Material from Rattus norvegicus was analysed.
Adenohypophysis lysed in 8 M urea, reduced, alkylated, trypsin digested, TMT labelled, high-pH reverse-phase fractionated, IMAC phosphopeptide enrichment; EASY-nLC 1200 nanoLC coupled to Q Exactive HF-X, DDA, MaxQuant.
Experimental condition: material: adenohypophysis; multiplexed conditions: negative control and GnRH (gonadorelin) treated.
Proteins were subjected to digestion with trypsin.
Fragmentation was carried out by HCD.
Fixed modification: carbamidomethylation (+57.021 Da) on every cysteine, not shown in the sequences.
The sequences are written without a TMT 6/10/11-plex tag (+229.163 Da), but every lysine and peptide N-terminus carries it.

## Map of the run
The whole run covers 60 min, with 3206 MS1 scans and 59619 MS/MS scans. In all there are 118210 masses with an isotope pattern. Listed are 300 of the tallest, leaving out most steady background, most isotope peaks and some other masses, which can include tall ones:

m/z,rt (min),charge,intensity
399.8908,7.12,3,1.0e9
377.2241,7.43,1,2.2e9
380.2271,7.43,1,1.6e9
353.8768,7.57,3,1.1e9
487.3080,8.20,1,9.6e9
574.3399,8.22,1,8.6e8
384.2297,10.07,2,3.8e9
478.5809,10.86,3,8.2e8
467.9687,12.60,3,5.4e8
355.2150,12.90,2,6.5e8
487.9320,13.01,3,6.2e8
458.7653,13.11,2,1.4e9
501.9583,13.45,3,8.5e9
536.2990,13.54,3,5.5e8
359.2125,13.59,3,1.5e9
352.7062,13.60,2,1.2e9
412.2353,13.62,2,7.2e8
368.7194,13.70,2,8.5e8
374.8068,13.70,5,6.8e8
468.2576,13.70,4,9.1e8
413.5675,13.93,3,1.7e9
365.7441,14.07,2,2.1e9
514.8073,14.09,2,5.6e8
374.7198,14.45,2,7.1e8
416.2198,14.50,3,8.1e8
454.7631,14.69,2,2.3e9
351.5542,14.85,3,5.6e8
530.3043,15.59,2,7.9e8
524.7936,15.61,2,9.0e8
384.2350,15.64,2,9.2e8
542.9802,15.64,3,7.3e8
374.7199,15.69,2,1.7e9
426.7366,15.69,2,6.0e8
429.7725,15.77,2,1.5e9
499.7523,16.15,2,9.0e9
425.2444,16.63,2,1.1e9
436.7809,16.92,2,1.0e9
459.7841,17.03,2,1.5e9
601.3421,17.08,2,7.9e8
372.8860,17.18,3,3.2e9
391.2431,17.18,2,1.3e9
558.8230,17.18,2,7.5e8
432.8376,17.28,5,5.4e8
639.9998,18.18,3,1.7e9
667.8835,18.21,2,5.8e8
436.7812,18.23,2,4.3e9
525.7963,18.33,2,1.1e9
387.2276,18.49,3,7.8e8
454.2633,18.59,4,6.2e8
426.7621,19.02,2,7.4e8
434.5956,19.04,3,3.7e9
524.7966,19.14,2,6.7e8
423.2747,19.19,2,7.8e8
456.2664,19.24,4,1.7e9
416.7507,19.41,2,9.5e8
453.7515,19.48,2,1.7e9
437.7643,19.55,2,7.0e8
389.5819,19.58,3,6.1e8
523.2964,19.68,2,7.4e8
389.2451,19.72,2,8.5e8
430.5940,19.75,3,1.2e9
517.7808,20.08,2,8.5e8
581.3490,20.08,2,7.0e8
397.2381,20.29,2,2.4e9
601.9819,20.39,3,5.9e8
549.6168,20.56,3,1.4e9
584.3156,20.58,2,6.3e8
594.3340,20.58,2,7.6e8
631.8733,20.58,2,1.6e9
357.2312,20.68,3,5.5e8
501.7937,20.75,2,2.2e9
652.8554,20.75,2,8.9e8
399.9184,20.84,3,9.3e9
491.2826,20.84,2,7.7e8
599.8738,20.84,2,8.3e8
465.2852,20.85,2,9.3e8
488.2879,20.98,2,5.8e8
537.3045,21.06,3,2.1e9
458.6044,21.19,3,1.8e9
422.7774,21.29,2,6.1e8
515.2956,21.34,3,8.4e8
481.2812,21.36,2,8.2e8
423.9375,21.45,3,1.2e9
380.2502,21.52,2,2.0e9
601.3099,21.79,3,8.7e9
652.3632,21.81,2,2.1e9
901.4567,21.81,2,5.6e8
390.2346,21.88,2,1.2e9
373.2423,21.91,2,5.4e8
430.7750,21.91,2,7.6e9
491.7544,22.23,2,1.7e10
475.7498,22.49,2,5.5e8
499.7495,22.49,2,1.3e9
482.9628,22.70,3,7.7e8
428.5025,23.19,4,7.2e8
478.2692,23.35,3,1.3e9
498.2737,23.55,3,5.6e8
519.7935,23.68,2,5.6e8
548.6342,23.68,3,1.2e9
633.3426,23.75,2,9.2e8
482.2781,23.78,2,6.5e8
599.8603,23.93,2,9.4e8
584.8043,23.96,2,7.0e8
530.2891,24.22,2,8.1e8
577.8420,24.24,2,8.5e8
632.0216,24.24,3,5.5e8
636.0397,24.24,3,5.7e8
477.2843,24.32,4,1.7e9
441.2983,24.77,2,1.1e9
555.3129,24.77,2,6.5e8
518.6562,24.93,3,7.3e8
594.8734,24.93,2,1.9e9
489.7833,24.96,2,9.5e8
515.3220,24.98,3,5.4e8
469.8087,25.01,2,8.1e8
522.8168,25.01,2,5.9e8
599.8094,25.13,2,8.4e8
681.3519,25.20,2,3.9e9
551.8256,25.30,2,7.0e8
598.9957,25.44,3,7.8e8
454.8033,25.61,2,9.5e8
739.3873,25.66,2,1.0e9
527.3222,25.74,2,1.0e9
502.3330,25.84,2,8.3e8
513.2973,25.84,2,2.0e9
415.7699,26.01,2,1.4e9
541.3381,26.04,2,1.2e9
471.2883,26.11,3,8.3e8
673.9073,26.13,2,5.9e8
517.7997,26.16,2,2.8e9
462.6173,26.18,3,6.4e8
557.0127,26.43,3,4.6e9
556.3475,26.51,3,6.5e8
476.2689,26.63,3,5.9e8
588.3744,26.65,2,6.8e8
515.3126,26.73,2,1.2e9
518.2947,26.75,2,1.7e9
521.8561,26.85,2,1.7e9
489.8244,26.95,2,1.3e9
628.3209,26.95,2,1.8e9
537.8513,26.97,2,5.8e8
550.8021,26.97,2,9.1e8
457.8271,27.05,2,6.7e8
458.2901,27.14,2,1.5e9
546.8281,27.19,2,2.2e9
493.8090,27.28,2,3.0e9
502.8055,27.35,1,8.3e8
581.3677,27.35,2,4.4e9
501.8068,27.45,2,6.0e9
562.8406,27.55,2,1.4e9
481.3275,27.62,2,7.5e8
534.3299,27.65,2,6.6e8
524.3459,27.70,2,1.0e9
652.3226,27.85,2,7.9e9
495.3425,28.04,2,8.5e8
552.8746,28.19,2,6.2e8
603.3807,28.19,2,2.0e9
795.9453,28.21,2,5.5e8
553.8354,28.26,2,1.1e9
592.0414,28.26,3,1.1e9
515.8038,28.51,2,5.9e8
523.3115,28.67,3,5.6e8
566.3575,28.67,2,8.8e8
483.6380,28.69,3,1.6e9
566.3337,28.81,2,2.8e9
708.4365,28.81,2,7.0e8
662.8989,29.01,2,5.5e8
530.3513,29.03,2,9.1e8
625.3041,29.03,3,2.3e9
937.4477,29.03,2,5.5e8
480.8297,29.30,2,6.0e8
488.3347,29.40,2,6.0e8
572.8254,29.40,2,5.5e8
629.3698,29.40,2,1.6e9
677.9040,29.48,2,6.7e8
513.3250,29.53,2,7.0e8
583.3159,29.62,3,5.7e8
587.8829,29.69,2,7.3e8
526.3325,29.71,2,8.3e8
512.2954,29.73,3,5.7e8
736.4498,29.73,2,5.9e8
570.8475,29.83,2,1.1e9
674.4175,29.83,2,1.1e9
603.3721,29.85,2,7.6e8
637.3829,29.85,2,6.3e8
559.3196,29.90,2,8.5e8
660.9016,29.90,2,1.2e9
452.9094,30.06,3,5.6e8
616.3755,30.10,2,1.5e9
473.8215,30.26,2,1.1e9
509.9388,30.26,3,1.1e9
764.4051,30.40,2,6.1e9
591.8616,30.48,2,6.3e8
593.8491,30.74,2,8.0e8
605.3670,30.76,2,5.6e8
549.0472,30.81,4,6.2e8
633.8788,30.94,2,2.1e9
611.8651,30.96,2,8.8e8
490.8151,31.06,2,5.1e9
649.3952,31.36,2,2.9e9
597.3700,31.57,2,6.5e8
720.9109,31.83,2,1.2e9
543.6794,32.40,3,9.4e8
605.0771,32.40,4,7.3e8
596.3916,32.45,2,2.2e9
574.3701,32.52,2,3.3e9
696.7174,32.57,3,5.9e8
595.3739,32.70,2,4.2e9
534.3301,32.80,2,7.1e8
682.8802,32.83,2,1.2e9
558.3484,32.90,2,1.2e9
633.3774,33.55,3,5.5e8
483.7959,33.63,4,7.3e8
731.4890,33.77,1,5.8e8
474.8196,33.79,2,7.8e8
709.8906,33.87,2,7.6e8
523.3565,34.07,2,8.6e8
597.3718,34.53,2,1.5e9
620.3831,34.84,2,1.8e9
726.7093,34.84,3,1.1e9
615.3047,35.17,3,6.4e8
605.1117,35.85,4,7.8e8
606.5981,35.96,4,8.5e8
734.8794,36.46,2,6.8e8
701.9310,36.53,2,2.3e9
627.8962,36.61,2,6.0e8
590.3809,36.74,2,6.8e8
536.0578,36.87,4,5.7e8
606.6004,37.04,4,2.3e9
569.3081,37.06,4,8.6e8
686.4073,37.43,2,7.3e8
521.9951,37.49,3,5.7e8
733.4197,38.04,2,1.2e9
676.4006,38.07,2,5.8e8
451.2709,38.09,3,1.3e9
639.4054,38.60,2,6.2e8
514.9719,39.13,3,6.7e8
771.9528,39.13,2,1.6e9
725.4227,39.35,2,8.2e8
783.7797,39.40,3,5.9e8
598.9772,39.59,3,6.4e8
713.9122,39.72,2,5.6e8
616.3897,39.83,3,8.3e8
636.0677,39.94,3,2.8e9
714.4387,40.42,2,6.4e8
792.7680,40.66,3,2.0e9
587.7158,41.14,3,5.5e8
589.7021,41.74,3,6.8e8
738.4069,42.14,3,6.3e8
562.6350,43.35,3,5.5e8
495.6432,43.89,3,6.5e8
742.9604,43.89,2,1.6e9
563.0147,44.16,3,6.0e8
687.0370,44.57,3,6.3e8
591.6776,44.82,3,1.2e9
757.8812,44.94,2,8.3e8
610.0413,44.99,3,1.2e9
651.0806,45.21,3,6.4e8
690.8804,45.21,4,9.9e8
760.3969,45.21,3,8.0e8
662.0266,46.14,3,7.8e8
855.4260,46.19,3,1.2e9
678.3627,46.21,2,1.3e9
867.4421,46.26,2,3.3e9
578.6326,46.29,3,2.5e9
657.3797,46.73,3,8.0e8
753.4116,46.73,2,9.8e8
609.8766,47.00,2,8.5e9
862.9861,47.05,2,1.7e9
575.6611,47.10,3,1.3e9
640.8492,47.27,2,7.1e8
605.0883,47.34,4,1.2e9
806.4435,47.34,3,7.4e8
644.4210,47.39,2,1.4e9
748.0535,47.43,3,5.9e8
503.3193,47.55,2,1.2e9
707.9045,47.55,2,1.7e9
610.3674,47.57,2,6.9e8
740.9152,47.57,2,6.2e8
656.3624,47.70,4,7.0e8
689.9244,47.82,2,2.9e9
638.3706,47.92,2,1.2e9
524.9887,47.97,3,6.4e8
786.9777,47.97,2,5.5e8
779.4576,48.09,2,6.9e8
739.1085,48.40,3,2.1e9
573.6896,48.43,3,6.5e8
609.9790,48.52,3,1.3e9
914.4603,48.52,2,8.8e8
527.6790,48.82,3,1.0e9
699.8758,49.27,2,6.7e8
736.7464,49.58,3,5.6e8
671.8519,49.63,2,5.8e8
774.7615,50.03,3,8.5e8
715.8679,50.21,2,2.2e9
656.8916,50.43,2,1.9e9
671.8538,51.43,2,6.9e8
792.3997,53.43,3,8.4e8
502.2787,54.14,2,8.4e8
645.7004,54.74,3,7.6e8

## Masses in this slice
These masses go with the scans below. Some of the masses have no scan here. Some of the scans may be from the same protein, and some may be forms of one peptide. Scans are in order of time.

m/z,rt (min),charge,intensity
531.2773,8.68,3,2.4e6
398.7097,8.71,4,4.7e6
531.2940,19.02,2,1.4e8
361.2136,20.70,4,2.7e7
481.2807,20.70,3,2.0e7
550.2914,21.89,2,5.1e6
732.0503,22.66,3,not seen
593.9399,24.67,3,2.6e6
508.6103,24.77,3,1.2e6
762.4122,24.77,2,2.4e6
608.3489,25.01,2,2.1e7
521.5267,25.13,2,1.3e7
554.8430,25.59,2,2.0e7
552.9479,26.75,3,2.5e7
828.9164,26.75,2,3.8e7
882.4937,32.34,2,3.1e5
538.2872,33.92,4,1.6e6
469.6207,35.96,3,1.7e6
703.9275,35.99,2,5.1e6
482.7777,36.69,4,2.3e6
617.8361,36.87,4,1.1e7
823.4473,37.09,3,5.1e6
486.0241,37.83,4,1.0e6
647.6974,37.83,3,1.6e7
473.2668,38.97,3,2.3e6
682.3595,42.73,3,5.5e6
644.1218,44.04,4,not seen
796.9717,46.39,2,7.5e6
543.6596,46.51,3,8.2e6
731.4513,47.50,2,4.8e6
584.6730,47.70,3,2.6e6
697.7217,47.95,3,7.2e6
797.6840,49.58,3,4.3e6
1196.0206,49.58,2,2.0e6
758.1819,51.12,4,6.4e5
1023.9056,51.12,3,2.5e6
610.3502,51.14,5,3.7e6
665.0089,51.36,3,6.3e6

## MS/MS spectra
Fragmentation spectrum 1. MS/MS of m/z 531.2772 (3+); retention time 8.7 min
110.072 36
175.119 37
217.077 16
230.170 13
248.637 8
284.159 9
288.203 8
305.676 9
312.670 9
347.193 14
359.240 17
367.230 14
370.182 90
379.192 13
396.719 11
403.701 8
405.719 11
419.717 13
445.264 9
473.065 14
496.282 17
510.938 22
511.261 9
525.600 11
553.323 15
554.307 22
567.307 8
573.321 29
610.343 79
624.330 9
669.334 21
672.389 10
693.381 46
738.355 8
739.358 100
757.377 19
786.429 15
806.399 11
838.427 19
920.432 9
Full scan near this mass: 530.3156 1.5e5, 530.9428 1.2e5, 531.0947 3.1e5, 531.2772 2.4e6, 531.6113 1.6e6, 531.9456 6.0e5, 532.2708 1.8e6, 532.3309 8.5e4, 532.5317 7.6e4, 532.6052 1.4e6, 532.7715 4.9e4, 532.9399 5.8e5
Leading candidate: TGGQVNHDLHER (confident, 99%)
Fragment matches:
175.119  y1
554.307  y4
669.334  y5
806.399  y6
403.701  y6(2+)
920.432  y7
445.264  b3
573.321  b4
672.389  b5
786.429  b6
567.307  b9-H2O(2+)
525.600  p-NH3(3+)
110.072  immonium H
230.170  intact tag
Looks chimeric with: HEAGDVM(+15.99)GGHAIR [z=3] - y2 288.203, y3 359.240, y5 553.323, y6 610.343, b4 624.330, b5 739.358, y7 757.377, b6 838.427

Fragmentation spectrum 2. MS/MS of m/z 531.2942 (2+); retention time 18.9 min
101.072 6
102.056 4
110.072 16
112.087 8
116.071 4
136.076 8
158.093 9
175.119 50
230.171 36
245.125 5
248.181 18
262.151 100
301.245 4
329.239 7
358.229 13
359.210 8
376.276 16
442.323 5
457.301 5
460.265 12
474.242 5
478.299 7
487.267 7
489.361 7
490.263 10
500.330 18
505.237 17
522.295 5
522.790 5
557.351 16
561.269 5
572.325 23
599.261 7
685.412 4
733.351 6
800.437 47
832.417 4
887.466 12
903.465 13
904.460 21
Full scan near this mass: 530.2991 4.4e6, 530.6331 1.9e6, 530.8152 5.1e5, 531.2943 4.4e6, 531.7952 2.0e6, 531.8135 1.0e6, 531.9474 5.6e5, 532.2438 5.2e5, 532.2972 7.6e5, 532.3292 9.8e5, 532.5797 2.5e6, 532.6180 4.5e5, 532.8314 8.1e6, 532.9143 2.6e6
Leading candidate: QVDLDSR (confident, 98%)
Fragment matches:
175.119  y1
262.151  y2
490.263  y4
358.229  b1
457.301  b2
572.325  b3
685.412  b4
800.437  b5
887.466  b6
158.093  y1-NH3
245.125  y2-NH3
101.072  immonium Q
112.087  immonium R-NH3
230.171  intact tag

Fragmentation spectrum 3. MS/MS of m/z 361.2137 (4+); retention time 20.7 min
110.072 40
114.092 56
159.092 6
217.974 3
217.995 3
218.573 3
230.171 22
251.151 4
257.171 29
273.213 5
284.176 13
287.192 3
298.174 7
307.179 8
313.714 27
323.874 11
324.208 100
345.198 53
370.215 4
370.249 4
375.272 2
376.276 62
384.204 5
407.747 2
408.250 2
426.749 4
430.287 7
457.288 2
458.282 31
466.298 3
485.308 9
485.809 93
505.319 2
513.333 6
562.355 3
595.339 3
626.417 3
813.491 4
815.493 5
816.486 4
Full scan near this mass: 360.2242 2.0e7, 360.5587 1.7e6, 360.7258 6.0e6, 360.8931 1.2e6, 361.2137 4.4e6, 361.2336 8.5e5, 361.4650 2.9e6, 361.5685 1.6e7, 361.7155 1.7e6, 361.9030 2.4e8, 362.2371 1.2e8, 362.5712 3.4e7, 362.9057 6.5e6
Leading candidate: DREHLWK (confident, 98%)
Fragment matches:
376.276  y1
562.355  y2
345.198  b1
251.151  b2(2+)
384.204  b4(2+)
110.072  immonium H
159.092  immonium W
230.171  intact tag

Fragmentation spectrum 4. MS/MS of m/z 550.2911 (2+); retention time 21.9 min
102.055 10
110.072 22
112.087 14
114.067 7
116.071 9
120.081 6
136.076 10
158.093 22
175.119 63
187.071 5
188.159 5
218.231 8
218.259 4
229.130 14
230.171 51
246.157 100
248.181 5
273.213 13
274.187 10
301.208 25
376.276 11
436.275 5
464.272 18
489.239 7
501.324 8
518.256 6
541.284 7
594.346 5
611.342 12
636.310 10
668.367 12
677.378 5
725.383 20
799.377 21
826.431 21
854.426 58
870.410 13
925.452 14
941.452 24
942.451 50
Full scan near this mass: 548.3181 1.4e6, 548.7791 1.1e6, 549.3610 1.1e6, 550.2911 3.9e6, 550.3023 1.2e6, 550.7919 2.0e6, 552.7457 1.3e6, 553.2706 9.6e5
Leading candidate: AYFGGEAR (confident, 99%)
Fragment matches:
175.119  y1
246.157  y2
489.239  y5
636.310  y6
799.377  y7
301.208  b1
464.272  b2
611.342  b3
668.367  b4
725.383  b5
854.426  b6
158.093  y1-NH3
229.130  y2-NH3
273.213  a1
436.275  a2
826.431  a6
541.284  p-H2O(2+)
187.071  int(GE)
102.055  immonium E
112.087  immonium R-NH3
120.081  immonium F
136.076  immonium Y
230.171  intact tag

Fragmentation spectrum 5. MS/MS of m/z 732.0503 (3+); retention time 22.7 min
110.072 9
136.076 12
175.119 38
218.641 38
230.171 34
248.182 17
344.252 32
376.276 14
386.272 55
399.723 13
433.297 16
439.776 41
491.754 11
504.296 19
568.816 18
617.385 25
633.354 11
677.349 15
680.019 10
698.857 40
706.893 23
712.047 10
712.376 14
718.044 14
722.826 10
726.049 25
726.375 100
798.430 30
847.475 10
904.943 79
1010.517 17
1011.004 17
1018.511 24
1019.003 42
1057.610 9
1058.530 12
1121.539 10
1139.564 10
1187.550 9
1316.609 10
Leading candidate: RPAEDMEEEQAFKR (confident, 99%)
Fragment matches:
175.119  y1
439.776  y5(2+)
504.296  y6(2+)
568.816  y7(2+)
698.857  y9(2+)
904.943  y13(2+)
386.272  b1
798.430  b5
399.723  b5(2+)
1058.530  b7
1187.550  b8
1316.609  b9
722.826  b10(2+)
1010.517  b13(2+)
726.049  p-H2O(3+)
726.375  p-NH3(3+)
230.171  intact tag

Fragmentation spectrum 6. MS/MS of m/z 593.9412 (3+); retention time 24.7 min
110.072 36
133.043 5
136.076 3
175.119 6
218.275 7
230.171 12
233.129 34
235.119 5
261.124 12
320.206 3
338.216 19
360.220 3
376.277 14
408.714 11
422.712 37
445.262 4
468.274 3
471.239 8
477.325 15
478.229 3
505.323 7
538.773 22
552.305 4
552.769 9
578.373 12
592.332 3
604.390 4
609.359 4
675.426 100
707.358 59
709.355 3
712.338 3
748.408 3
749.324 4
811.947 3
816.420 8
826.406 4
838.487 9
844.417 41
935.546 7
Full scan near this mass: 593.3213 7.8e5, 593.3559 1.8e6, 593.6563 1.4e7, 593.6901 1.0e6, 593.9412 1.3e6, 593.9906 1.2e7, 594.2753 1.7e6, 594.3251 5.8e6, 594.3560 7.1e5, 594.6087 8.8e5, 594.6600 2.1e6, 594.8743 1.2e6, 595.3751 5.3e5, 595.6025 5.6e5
Leading candidate: no peptide assigned

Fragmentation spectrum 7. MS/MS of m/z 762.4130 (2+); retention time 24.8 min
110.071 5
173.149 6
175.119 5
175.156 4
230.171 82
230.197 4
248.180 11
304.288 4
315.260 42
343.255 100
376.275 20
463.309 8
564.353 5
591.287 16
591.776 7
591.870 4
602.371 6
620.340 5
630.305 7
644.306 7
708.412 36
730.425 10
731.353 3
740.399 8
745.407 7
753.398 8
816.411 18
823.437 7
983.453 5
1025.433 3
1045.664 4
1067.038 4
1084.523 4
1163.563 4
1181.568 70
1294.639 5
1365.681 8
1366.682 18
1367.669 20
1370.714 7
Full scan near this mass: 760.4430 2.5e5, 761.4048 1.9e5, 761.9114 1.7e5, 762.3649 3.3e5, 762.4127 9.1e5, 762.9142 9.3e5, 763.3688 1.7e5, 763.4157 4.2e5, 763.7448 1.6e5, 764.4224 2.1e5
Leading candidate: LPTCDGSTSK (confident, 99%)
Fragment matches:
376.275  y1
463.309  y2
564.353  y3
708.412  y5
823.437  y6
1084.523  y8
1181.568  y9
591.287  y9(2+)
343.255  b1
816.411  b5
1163.563  y9-H2O
315.260  a1
753.398  p-H2O(2+)
230.171  intact tag

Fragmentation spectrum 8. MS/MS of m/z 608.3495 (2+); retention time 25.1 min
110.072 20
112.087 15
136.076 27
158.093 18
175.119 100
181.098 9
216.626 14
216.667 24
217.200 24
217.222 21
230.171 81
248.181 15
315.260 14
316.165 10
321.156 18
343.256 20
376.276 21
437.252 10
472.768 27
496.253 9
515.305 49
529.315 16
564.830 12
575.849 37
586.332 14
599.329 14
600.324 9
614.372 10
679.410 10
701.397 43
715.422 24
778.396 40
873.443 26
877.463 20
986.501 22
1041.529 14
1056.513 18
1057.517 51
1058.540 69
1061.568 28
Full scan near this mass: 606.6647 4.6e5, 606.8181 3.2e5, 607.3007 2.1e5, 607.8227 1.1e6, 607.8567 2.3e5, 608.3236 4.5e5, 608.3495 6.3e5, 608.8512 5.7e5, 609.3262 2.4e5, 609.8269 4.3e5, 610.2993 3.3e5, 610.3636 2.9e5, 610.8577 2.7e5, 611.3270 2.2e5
Leading candidate: LGDVTPASAR (confident, 99%)
Fragment matches:
175.119  y1
701.397  y7
873.443  y9
343.256  b1
515.305  b3
614.372  b4
715.422  b5
158.093  y1-NH3
316.165  y3-NH3
315.260  a1
112.087  immonium R-NH3
230.171  intact tag

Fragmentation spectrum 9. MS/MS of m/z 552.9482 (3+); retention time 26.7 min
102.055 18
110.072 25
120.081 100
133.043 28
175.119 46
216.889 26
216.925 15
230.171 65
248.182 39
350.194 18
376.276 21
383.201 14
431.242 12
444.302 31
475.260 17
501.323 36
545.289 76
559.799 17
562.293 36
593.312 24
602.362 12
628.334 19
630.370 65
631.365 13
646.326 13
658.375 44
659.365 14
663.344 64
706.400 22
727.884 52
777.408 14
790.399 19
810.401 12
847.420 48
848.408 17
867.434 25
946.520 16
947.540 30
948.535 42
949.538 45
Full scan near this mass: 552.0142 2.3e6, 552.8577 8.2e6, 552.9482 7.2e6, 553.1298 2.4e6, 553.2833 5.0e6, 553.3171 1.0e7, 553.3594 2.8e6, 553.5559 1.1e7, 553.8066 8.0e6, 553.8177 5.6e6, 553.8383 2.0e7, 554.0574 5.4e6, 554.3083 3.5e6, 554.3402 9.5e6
Leading candidate: TLGECGFTSQTAR (confident, 99%)
Fragment matches:
175.119  y1
475.260  y4
562.293  y5
663.344  y6
867.434  y8
444.302  b2
501.323  b3
630.370  b4
790.399  b5
847.420  b6
102.055  immonium E
120.081  immonium F
133.043  immonium C(cam)
230.171  intact tag

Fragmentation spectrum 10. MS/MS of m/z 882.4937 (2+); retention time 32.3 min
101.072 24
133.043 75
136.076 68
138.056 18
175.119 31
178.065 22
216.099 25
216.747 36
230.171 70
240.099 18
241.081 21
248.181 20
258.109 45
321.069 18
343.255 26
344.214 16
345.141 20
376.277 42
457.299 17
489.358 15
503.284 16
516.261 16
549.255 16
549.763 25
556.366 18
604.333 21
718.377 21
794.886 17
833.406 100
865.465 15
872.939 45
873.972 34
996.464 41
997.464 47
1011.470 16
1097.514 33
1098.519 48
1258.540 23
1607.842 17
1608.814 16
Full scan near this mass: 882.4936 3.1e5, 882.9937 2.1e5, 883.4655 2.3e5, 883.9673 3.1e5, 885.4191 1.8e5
Leading candidate: NLVNTQCSELK (probable, 90%)
Fragment matches:
376.277  y1
489.358  y2
865.465  y5
344.214  b1
457.299  b2
556.366  b3
873.972  p-NH3(2+)
101.072  immonium Q
133.043  immonium C(cam)
230.171  intact tag

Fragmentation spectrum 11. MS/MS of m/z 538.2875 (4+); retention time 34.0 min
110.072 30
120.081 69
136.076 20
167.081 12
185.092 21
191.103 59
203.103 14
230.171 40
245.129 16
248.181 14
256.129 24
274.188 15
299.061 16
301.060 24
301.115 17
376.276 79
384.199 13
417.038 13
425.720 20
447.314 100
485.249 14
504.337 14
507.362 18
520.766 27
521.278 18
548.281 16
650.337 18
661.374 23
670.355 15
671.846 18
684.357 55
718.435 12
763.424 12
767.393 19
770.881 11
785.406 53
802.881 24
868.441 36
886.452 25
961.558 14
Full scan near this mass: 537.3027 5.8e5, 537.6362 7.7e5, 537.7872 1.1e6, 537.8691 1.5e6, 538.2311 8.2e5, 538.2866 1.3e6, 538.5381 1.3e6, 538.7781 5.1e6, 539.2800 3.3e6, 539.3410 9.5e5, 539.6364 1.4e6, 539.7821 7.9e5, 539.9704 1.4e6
Leading candidate: QYELVVHEDM(+15.99)DVAK (confident, 99%)
Fragment matches:
376.276  y1
447.314  y2
650.337  b3
763.424  b4
961.558  b6
671.846  b9(2+)
802.881  b11(2+)
110.072  immonium H
136.076  immonium Y
230.171  intact tag

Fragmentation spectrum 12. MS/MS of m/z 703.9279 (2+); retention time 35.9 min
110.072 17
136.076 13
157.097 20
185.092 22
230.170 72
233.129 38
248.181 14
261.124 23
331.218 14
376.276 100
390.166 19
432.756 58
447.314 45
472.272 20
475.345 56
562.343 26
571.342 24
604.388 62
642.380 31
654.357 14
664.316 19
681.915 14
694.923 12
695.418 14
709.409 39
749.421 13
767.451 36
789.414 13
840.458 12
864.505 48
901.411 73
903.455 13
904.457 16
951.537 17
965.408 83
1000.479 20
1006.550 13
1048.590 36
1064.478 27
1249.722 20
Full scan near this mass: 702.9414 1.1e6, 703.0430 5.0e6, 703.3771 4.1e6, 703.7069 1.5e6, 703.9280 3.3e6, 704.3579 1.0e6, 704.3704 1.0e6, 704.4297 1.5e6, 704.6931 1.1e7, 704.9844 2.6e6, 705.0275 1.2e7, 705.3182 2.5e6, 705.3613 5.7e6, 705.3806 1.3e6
Leading candidate: TITINCVK (confident, 99%)
Fragment matches:
376.276  y1
475.345  y2
749.421  y4
331.218  b1
694.923  p-H2O(2+)
695.418  p-NH3(2+)
230.170  intact tag

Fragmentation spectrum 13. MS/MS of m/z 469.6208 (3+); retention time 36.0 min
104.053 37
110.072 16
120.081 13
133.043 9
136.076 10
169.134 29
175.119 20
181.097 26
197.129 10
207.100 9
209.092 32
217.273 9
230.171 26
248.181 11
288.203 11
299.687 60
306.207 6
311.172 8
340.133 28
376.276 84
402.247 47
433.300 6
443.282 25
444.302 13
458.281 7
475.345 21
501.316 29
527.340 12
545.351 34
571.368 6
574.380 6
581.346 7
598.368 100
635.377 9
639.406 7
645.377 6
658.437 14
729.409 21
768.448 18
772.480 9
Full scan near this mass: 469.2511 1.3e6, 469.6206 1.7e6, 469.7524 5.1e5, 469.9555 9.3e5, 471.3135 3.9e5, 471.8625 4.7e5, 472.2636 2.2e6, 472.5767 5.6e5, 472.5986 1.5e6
Leading candidate: TITINCVK (confident, 99%)
Fragment matches:
376.276  y1
475.345  y2
635.377  y3
444.302  b2
545.351  b3
658.437  b4
772.480  b5
527.340  b3-H2O
133.043  immonium C(cam)
230.171  intact tag

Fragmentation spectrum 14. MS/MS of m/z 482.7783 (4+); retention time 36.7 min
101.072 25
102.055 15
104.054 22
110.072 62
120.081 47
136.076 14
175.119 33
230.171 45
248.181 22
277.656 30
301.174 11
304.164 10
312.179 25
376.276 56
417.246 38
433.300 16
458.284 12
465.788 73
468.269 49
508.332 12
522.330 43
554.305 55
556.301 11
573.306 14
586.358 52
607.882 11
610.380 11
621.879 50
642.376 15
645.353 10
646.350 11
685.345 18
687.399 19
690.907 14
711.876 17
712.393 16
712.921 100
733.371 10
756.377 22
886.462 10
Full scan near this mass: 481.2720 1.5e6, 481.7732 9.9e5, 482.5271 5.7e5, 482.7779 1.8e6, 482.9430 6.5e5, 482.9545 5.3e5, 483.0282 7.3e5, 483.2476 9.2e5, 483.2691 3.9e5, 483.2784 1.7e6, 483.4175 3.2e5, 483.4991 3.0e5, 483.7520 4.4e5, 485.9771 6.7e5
Leading candidate: DLDKLQAMHLER isolated at M+1 (confident, 99%)
Fragment matches:
175.119  y1
304.164  y2
417.246  y3
554.305  y4
277.656  y4(2+)
685.345  y5
756.377  y6
458.284  b2
573.306  b3
465.788  b4(2+)
522.330  b5(2+)
586.358  b6(2+)
621.879  b7(2+)
687.399  b8(2+)
101.072  immonium Q
102.055  immonium E
104.054  immonium M
110.072  immonium H
230.171  intact tag

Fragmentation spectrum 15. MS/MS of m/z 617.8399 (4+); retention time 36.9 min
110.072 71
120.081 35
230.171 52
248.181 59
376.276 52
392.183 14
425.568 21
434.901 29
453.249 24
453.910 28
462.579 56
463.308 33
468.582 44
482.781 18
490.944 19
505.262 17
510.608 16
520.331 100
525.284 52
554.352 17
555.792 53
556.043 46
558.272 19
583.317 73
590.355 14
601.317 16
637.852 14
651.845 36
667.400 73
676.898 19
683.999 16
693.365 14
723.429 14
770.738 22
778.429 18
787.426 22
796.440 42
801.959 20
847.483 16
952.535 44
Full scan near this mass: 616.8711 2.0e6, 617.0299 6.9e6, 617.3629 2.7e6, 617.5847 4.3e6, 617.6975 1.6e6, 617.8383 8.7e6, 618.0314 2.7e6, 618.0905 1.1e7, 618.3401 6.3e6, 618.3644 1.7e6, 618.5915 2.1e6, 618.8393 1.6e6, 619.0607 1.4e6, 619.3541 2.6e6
Leading candidate: FKDDSNHTIGVEFGSK (confident, 99%)
Fragment matches:
376.276  y1
463.308  y2
520.331  y3
667.400  y4
796.440  y5
952.535  y7
482.781  b4(2+)
583.317  b6(2+)
651.845  b7(2+)
434.901  b7(3+)
468.582  b8(3+)
787.426  b10(2+)
525.284  b10(3+)
601.317  b12(3+)
778.429  y5-H2O
693.365  b8-H2O(2+)
110.072  immonium H
120.081  immonium F
230.171  intact tag

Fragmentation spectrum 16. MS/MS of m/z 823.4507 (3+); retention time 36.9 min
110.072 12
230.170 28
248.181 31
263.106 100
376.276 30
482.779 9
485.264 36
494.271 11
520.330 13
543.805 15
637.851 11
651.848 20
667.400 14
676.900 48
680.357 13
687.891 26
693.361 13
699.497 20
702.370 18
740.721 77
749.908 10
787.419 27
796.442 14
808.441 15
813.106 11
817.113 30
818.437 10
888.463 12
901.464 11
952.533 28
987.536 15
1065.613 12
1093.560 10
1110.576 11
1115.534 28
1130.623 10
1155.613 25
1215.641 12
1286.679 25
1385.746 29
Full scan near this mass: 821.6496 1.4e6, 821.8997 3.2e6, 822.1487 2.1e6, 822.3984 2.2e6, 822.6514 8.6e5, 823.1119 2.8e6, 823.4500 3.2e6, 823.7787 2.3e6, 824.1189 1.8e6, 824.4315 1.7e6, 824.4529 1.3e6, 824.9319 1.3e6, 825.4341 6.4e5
The same neutral mass as scan 15, in a different charge state and at about the same time. Recurring here: that scan's b4(2+), b7(2+), b10(2+), y1, y3, y4, y5 and y7.
Leading candidate: FKDDSNHTIGVEFGSK (confident, 99%)
Fragment matches:
376.276  y1
520.330  y3
667.400  y4
796.442  y5
952.533  y7
1065.613  y8
482.779  b4(2+)
651.848  b7(2+)
702.370  b8(2+)
787.419  b10(2+)
1286.679  y10-NH3
693.361  b8-H2O(2+)
749.908  b9-H2O(2+)
110.072  immonium H
230.170  intact tag

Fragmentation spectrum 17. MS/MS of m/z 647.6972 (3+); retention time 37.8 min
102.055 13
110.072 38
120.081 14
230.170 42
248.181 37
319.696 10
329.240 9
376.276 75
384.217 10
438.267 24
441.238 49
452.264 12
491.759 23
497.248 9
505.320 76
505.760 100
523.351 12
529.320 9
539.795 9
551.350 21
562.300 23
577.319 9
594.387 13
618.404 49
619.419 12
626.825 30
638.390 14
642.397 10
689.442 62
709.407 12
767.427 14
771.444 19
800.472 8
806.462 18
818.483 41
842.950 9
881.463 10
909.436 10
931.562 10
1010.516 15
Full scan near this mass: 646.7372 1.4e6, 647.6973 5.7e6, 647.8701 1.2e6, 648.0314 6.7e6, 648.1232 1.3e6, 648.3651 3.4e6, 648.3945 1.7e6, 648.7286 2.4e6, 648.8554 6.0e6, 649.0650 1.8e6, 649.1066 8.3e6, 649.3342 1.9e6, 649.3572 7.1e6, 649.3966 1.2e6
Leading candidate: AHLSENELEALEK (confident, 99%)
Fragment matches:
376.276  y1
505.320  y2
618.404  y3
689.442  y4
818.483  y5
931.562  y6
438.267  b2
551.350  b3
638.390  b4
319.696  b4(2+)
767.427  b5
384.217  b5(2+)
881.463  b6
441.238  b6(2+)
1010.516  b7
505.760  b7(2+)
562.300  b8(2+)
626.825  b9(2+)
800.472  y5-H2O
497.248  b7-NH3(2+)
523.351  a3
102.055  immonium E
110.072  immonium H
230.170  intact tag

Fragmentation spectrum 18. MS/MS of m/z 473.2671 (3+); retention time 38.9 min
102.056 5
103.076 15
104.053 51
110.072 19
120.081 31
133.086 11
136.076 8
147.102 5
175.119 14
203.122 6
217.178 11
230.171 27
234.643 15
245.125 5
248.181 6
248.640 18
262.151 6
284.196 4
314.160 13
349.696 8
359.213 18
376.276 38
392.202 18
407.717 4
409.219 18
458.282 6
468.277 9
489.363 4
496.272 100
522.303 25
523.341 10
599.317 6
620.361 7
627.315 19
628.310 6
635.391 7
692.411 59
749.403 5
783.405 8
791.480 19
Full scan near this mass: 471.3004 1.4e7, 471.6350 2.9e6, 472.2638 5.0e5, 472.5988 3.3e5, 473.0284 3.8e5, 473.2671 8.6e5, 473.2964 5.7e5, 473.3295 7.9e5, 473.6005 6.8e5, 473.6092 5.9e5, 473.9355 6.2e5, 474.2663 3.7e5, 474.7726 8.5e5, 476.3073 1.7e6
Leading candidate: EHMVGIIFSR (confident, 99%)
Fragment matches:
175.119  y1
262.151  y2
409.219  y3
522.303  y4
635.391  y5
692.411  y6
791.480  y7
359.213  b1
496.272  b2
248.640  b2(2+)
627.315  b3
314.160  b3(2+)
783.405  b5
392.202  b5(2+)
245.125  y2-NH3
468.277  a2
599.317  a3
284.196  int(GII)
102.056  immonium E
104.053  immonium M
110.072  immonium H
120.081  immonium F
230.171  intact tag

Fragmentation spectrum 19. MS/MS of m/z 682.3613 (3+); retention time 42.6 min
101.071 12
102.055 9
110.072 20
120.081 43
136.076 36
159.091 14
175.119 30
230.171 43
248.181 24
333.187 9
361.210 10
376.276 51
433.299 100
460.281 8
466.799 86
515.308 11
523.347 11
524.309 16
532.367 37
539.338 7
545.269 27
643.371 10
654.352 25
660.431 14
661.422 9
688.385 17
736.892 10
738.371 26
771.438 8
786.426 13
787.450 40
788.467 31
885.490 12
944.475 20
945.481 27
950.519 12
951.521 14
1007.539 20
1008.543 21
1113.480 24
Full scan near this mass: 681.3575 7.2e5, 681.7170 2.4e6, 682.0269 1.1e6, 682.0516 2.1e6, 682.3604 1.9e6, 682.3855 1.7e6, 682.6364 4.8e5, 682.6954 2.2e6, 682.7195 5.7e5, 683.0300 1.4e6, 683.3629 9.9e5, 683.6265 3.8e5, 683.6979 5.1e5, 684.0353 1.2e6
Leading candidate: MVYDMEN(+0.98)GKFPVR (confident, 98%)
Fragment matches:
175.119  y1
466.799  y6(2+)
524.309  y7(2+)
654.352  y9(2+)
361.210  b1
460.281  b2
738.371  b4
1113.480  b7
102.055  immonium E
120.081  immonium F
136.076  immonium Y
230.171  intact tag

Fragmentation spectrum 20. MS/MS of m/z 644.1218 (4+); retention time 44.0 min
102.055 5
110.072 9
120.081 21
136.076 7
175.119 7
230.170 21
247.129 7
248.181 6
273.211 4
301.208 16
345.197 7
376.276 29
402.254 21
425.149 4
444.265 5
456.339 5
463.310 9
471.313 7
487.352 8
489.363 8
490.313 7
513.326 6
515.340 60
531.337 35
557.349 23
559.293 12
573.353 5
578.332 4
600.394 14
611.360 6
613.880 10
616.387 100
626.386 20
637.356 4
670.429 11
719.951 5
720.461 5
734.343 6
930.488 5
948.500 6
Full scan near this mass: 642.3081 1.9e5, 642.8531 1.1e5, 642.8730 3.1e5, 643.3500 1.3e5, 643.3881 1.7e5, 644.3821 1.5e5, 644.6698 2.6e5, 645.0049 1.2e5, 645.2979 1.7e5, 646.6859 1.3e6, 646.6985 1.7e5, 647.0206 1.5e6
Leading candidate: DLKPSNLLVNENCELK (probable, 90%)
Fragment matches:
376.276  y1
489.363  y2
345.197  b1
613.880  b7(2+)
670.429  b8(2+)
719.951  b9(2+)
600.394  y3-H2O
102.055  immonium E
230.170  intact tag

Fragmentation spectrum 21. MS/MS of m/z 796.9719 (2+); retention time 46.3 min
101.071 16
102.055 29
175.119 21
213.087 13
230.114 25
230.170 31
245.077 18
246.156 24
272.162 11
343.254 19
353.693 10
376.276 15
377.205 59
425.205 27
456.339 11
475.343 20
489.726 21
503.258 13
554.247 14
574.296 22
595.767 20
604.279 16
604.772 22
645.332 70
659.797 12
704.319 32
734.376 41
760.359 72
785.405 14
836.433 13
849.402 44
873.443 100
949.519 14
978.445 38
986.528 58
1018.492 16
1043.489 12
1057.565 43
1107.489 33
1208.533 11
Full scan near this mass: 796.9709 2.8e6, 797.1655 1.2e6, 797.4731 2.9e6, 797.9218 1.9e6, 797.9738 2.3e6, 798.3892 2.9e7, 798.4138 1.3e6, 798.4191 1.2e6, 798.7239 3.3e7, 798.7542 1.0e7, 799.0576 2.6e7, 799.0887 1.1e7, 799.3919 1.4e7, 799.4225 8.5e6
Leading candidate: IITVSMEDVK (probable, 90%)
Fragment matches:
376.276  y1
475.343  y2
343.254  b1
456.339  b2
102.055  immonium E
230.170  intact tag

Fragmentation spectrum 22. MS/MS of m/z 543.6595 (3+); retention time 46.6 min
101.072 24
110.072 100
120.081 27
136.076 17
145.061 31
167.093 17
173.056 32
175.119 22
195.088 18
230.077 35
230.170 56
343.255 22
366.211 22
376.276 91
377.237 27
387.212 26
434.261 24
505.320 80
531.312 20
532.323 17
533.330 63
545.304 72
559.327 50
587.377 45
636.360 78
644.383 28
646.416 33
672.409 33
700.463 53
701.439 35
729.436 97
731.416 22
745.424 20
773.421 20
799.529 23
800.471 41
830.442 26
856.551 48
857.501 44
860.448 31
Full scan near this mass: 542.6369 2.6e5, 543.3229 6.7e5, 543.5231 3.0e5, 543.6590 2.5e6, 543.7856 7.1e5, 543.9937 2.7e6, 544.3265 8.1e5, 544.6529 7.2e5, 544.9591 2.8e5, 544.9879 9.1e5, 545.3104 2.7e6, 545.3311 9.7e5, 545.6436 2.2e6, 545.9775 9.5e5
Leading candidate: FPLLVGHMEK (confident, 99%)
Fragment matches:
376.276  y1
505.320  y2
636.360  y3
773.421  y4
387.212  y4(2+)
830.442  y5
377.237  b1
587.377  b3
700.463  b4
799.529  b5
856.551  b6
167.093  int(GH-CO)
195.088  int(GH)
110.072  immonium H
120.081  immonium F
230.170  intact tag

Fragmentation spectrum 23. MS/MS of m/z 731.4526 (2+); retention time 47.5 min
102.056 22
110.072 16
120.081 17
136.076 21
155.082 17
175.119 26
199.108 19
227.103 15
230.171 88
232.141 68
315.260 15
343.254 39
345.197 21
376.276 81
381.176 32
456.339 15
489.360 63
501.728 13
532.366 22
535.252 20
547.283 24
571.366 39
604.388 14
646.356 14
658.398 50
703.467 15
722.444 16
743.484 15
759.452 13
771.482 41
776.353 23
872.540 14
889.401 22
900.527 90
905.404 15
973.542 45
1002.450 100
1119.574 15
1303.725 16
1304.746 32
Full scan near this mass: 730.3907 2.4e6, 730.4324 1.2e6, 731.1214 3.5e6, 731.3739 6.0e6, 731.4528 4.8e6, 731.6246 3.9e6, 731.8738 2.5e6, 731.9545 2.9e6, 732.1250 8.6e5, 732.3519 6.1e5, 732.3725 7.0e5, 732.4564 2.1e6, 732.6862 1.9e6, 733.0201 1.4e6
Leading candidate: DLTSIVDIK (confident, 99%)
Fragment matches:
376.276  y1
489.360  y2
604.388  y3
345.197  b1
646.356  b4
759.452  b5
973.542  b7
722.444  p-H2O(2+)
230.171  intact tag
Looks chimeric with: LLDSLEPPGEPGPSTSIPENDTVDGR [z=4] - y1 175.119, y2 232.141, b2 456.339, y5 547.283, b3 571.366, b4 658.398, b5 771.482, y7 776.353, b6 900.527, y9 1002.450

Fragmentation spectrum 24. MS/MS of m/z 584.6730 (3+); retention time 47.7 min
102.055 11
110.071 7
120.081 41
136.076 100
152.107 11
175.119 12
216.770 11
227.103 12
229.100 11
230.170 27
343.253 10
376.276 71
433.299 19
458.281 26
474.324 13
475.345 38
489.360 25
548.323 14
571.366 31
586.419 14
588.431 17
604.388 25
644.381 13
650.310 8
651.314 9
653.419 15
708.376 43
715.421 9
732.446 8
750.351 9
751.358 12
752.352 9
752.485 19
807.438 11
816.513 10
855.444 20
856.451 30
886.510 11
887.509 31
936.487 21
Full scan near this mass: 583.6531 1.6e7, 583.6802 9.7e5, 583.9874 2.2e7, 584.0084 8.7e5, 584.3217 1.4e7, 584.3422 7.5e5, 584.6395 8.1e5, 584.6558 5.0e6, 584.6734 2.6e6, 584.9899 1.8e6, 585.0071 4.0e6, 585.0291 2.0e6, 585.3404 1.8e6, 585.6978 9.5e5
Leading candidate: LDVSYEPMIVK (confident, 99%)
Fragment matches:
376.276  y1
475.345  y2
588.431  y3
816.513  y5
343.253  b1
458.281  b2
644.381  b4
807.438  b5
936.487  b6
102.055  immonium E
136.076  immonium Y
230.170  intact tag

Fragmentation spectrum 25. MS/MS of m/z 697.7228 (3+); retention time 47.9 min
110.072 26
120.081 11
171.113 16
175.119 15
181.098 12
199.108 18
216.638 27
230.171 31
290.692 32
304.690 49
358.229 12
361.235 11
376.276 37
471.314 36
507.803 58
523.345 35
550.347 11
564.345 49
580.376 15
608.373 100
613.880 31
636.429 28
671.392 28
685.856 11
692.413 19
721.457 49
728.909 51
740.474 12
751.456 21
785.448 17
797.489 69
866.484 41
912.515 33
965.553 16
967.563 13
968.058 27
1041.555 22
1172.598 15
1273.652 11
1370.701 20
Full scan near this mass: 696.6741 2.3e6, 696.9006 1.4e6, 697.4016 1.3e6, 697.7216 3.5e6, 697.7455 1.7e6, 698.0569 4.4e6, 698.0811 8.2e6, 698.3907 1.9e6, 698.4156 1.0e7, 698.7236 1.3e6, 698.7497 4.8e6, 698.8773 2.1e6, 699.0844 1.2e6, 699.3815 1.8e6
Leading candidate: IQHLEFSCSEKVR (unlikely, 30%)
Fragment matches:
175.119  y1
1370.701  y9
685.856  y9(2+)
471.314  b2
608.373  b3
304.690  b3(2+)
721.457  b4
361.235  b4(2+)
580.376  a3
110.072  immonium H
120.081  immonium F
230.171  intact tag
Looks chimeric with: KSPNELVDDLFK [z=3] - y1 376.276, y2 523.345, y3 636.429, y4 751.456, y5 866.484, y6 965.553

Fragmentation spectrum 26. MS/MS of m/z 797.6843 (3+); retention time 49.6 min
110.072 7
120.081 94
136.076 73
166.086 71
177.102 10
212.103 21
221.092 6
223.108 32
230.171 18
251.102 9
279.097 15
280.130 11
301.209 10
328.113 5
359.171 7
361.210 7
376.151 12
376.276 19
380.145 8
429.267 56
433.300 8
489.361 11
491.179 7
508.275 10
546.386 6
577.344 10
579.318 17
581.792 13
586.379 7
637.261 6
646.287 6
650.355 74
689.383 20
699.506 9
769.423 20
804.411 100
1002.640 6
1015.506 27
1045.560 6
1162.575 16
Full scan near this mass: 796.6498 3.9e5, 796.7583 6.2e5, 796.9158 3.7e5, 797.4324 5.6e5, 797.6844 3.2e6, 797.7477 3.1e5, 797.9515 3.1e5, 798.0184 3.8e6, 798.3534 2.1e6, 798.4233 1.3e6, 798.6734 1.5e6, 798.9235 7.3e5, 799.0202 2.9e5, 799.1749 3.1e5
Leading candidate: AQPYDPNFYDETYDYGGF (confident, 99%)
Fragment matches:
166.086  y1
223.108  y2
280.130  y3
301.209  b1
429.267  b2
689.383  b4
804.411  b5
1015.506  b7
1162.575  b8
212.103  int(PN)
221.092  int(YG)
251.102  int(YD-CO)
279.097  int(YD)
359.171  int(PNF)
376.151  int(PYD)
380.145  int(TYD)
637.261  int(PNFYD)
120.081  immonium F
136.076  immonium Y
230.171  intact tag

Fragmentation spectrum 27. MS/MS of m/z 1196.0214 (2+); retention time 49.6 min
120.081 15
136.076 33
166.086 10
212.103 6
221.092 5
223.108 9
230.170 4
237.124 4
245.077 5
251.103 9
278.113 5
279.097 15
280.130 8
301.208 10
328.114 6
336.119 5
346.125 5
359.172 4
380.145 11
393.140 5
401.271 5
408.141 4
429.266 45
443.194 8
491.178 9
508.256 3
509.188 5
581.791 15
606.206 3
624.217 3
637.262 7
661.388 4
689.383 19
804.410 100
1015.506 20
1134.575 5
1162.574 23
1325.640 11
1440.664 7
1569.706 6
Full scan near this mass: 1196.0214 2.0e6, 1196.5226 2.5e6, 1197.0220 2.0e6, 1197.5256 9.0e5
The same neutral mass as scan 26, at another charge and at about the same time. The peaks in common include that scan's b2, b4, b5, b7, b8, y1, y2 and y3.
Leading candidate: AQPYDPNFYDETYDYGGF (confident, 99%)
Fragment matches:
166.086  y1
223.108  y2
280.130  y3
443.194  y4
301.208  b1
429.266  b2
689.383  b4
804.410  b5
1015.506  b7
1162.574  b8
1325.640  b9
1440.664  b10
1569.706  b11
401.271  a2
661.388  a4
1134.575  a8
212.103  int(PN)
221.092  int(YG)
245.077  int(DE)
251.103  int(YD-CO)
278.113  int(YGG)
279.097  int(YD)
328.114  int(DET-H2O)
336.119  int(DYG)
346.125  int(DET)
359.172  int(PNF)
380.145  int(TYD)
393.140  int(DYGG)
408.141  int(YDE)
509.188  int(YDET)
637.262  int(PNFYD)
120.081  immonium F
136.076  immonium Y
230.170  intact tag

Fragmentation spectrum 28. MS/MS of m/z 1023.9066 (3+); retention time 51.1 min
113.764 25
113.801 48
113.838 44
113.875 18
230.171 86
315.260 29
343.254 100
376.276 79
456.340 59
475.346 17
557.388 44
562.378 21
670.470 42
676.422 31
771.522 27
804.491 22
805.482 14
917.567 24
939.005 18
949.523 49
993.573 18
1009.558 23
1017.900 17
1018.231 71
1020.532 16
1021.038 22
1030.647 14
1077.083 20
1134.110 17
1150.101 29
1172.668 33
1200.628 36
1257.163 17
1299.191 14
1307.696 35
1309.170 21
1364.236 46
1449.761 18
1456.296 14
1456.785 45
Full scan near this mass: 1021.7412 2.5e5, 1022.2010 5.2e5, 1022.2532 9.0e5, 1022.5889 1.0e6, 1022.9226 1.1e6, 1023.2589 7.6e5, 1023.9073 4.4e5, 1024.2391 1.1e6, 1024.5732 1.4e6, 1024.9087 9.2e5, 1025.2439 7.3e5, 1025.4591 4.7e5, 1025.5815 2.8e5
Leading candidate: unknown

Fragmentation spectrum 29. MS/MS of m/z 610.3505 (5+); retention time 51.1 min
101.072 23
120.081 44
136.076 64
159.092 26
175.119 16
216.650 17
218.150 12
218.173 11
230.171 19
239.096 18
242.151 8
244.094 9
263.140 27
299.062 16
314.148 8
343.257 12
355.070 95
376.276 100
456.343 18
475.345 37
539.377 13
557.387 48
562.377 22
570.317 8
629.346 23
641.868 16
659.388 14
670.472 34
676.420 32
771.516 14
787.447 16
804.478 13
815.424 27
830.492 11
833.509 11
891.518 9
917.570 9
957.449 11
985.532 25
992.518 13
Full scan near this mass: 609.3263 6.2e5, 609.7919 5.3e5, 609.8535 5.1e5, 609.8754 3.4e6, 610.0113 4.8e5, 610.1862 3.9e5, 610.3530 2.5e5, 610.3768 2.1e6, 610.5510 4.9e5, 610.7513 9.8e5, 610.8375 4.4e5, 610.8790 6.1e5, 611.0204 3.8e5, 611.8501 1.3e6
Leading candidate: IITITGTQDQIQNAQYLLQNSVK (confident, 99%)
Fragment matches:
376.276  y1
475.345  y2
562.377  y3
676.420  y4
804.478  y5
917.570  y6
343.257  b1
456.343  b2
557.387  b3
670.472  b4
771.516  b5
659.388  y4-NH3
787.447  y5-NH3
539.377  b3-H2O
242.151  int(QI)
244.094  int(QD)
314.148  int(QNA)
101.072  immonium Q
136.076  immonium Y
230.171  intact tag

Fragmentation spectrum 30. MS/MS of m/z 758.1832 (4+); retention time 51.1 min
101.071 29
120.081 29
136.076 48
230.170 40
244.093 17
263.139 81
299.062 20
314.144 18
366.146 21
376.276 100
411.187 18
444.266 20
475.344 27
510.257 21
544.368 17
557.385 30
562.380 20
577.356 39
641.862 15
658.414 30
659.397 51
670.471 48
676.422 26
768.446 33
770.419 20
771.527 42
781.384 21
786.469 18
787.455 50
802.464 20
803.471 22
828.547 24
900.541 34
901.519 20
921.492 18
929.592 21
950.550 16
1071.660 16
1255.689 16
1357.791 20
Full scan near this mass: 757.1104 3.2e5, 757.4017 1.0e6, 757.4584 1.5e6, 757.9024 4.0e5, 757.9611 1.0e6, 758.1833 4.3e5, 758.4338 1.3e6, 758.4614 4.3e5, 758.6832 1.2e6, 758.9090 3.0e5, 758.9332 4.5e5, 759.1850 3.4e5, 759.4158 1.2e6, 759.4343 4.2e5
Leading candidate: none found

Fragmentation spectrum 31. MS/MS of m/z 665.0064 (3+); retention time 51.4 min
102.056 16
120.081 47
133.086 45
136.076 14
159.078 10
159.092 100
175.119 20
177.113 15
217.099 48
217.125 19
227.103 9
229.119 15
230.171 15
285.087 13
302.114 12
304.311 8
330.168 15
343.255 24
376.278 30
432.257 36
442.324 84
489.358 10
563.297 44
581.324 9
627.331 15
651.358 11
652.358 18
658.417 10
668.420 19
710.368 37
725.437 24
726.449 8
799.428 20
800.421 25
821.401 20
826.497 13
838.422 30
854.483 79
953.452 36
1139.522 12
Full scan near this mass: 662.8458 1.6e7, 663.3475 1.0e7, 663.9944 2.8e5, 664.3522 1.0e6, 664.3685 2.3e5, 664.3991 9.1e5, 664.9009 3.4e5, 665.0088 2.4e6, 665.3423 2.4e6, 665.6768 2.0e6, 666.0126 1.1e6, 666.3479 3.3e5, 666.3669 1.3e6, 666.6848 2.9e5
Leading candidate: IVPEGEWDQFMGSLR (confident, 99%)
Fragment matches:
175.119  y1
432.257  y4
563.297  y5
710.368  y6
838.422  y7
953.452  y8
1139.522  y9
343.255  b1
442.324  b2
668.420  b4
725.437  b5
854.483  b6
821.401  y7-NH3
227.103  int(PE)
302.114  int(WD)
102.056  immonium E
120.081  immonium F
159.092  immonium W
230.171  intact tag

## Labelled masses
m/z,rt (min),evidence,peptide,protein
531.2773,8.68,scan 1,TGGQVNHDLHER,Mdn1
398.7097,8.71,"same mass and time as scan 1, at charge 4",TGGQVNHDLHER,Mdn1
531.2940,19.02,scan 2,QVDLDSR,Mycbp2
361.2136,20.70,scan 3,DREHLWK,Por
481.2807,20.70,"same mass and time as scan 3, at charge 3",DREHLWK,Por
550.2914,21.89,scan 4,AYFGGEAR,Mycbp2
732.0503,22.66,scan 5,RPAEDMEEEQAFKR,Hnrnpk
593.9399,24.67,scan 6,no label,-
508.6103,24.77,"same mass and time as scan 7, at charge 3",LPTCDGSTSK,Mycbp2
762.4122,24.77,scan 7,LPTCDGSTSK,Mycbp2
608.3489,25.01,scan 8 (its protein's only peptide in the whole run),LGDVTPASAR,"Treacher Collins Franceschetti syndrome 1, homolog (Predicted), isoform CRA_a (A6IXE0) (rests on one peptide)"
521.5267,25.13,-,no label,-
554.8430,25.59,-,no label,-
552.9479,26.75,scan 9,TLGECGFTSQTAR,Elob
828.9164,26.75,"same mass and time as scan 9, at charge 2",TLGECGFTSQTAR,Elob
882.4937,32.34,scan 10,NLVNTQCSELK,Mdn1
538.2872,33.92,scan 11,QYELVVHEDM(+15.99)DVAK,Por
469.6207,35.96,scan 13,TITINCVK,Mycbp2
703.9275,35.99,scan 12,TITINCVK,Mycbp2
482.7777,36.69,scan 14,DLDKLQAMHLER isolated at M+1,Nsun2
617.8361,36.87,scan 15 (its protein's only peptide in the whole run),FKDDSNHTIGVEFGSK,Rab4a (rests on one peptide)
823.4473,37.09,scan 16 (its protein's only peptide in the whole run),FKDDSNHTIGVEFGSK,Rab4a (rests on one peptide)
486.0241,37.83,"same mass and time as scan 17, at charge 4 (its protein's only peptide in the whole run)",AHLSENELEALEK,Rbm10 (rests on one peptide)
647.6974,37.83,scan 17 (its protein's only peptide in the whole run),AHLSENELEALEK,Rbm10 (rests on one peptide)
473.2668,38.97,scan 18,EHMVGIIFSR,Mycbp2
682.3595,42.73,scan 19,MVYDMEN(+0.98)GKFPVR,Ncstn
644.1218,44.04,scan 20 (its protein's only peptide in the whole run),DLKPSNLLVNENCELK,Mapk7 (rests on one peptide)
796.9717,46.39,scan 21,IITVSMEDVK,Nsun2
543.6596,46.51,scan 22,FPLLVGHMEK,Mycbp2
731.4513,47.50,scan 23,DLTSIVDIK,Mycbp2
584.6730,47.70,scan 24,LDVSYEPMIVK,Mycbp2
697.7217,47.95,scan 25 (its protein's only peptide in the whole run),IQHLEFSCSEKVR (only a guess),"Hvcn1, if the peptide is right (rests on one peptide)"
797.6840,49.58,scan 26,AQPYDPNFYDETYDYGGF,Hnrnpk
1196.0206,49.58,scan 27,AQPYDPNFYDETYDYGGF,Hnrnpk
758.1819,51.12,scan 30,no label,-
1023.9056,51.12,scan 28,no label,-
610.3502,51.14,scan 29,IITITGTQDQIQNAQYLLQNSVK,Hnrnpk
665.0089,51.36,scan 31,IVPEGEWDQFMGSLR,Nsun2

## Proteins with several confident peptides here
- Scans 1 and 10: 2 peptides of Midasin (Mdn1, A0A0G2K9L9). These scans cover residues 82-93 and 2881-2891 of its 5589 residues.
- Scans 2, 4, 7, 12, 13, 18, 22, 23 and 24: 8 peptides of RCR-type E3 ubiquitin transferase (Mycbp2, A0A8I6A2N3). These scans cover residues 1502-1511, 1748-1757, 2470-2480, 3931-3939, 3971-3978, 4018-4024, 4137-4146 and 4737-4744 of its 4865 residues.
- Scans 3 and 11: 2 peptides of NADPH--cytochrome P450 reductase (Por, P00388). These scans cover residues 244-257 and 612-618 of its 678 residues.
- Scans 5, 26, 27 and 29: 3 peptides of Heterogeneous nuclear ribonucleoprotein K (Hnrnpk, P61980). These scans cover residues 22-35, 222-239 and 434-456 of its 463 residues.
- Scans 14, 21 and 31: 3 peptides of tRNA (cytosine(34)-C(5))-methyltransferase (Nsun2, D4A3S8). These scans cover residues 82-96, 422-433 and 643-652 of its 782 residues.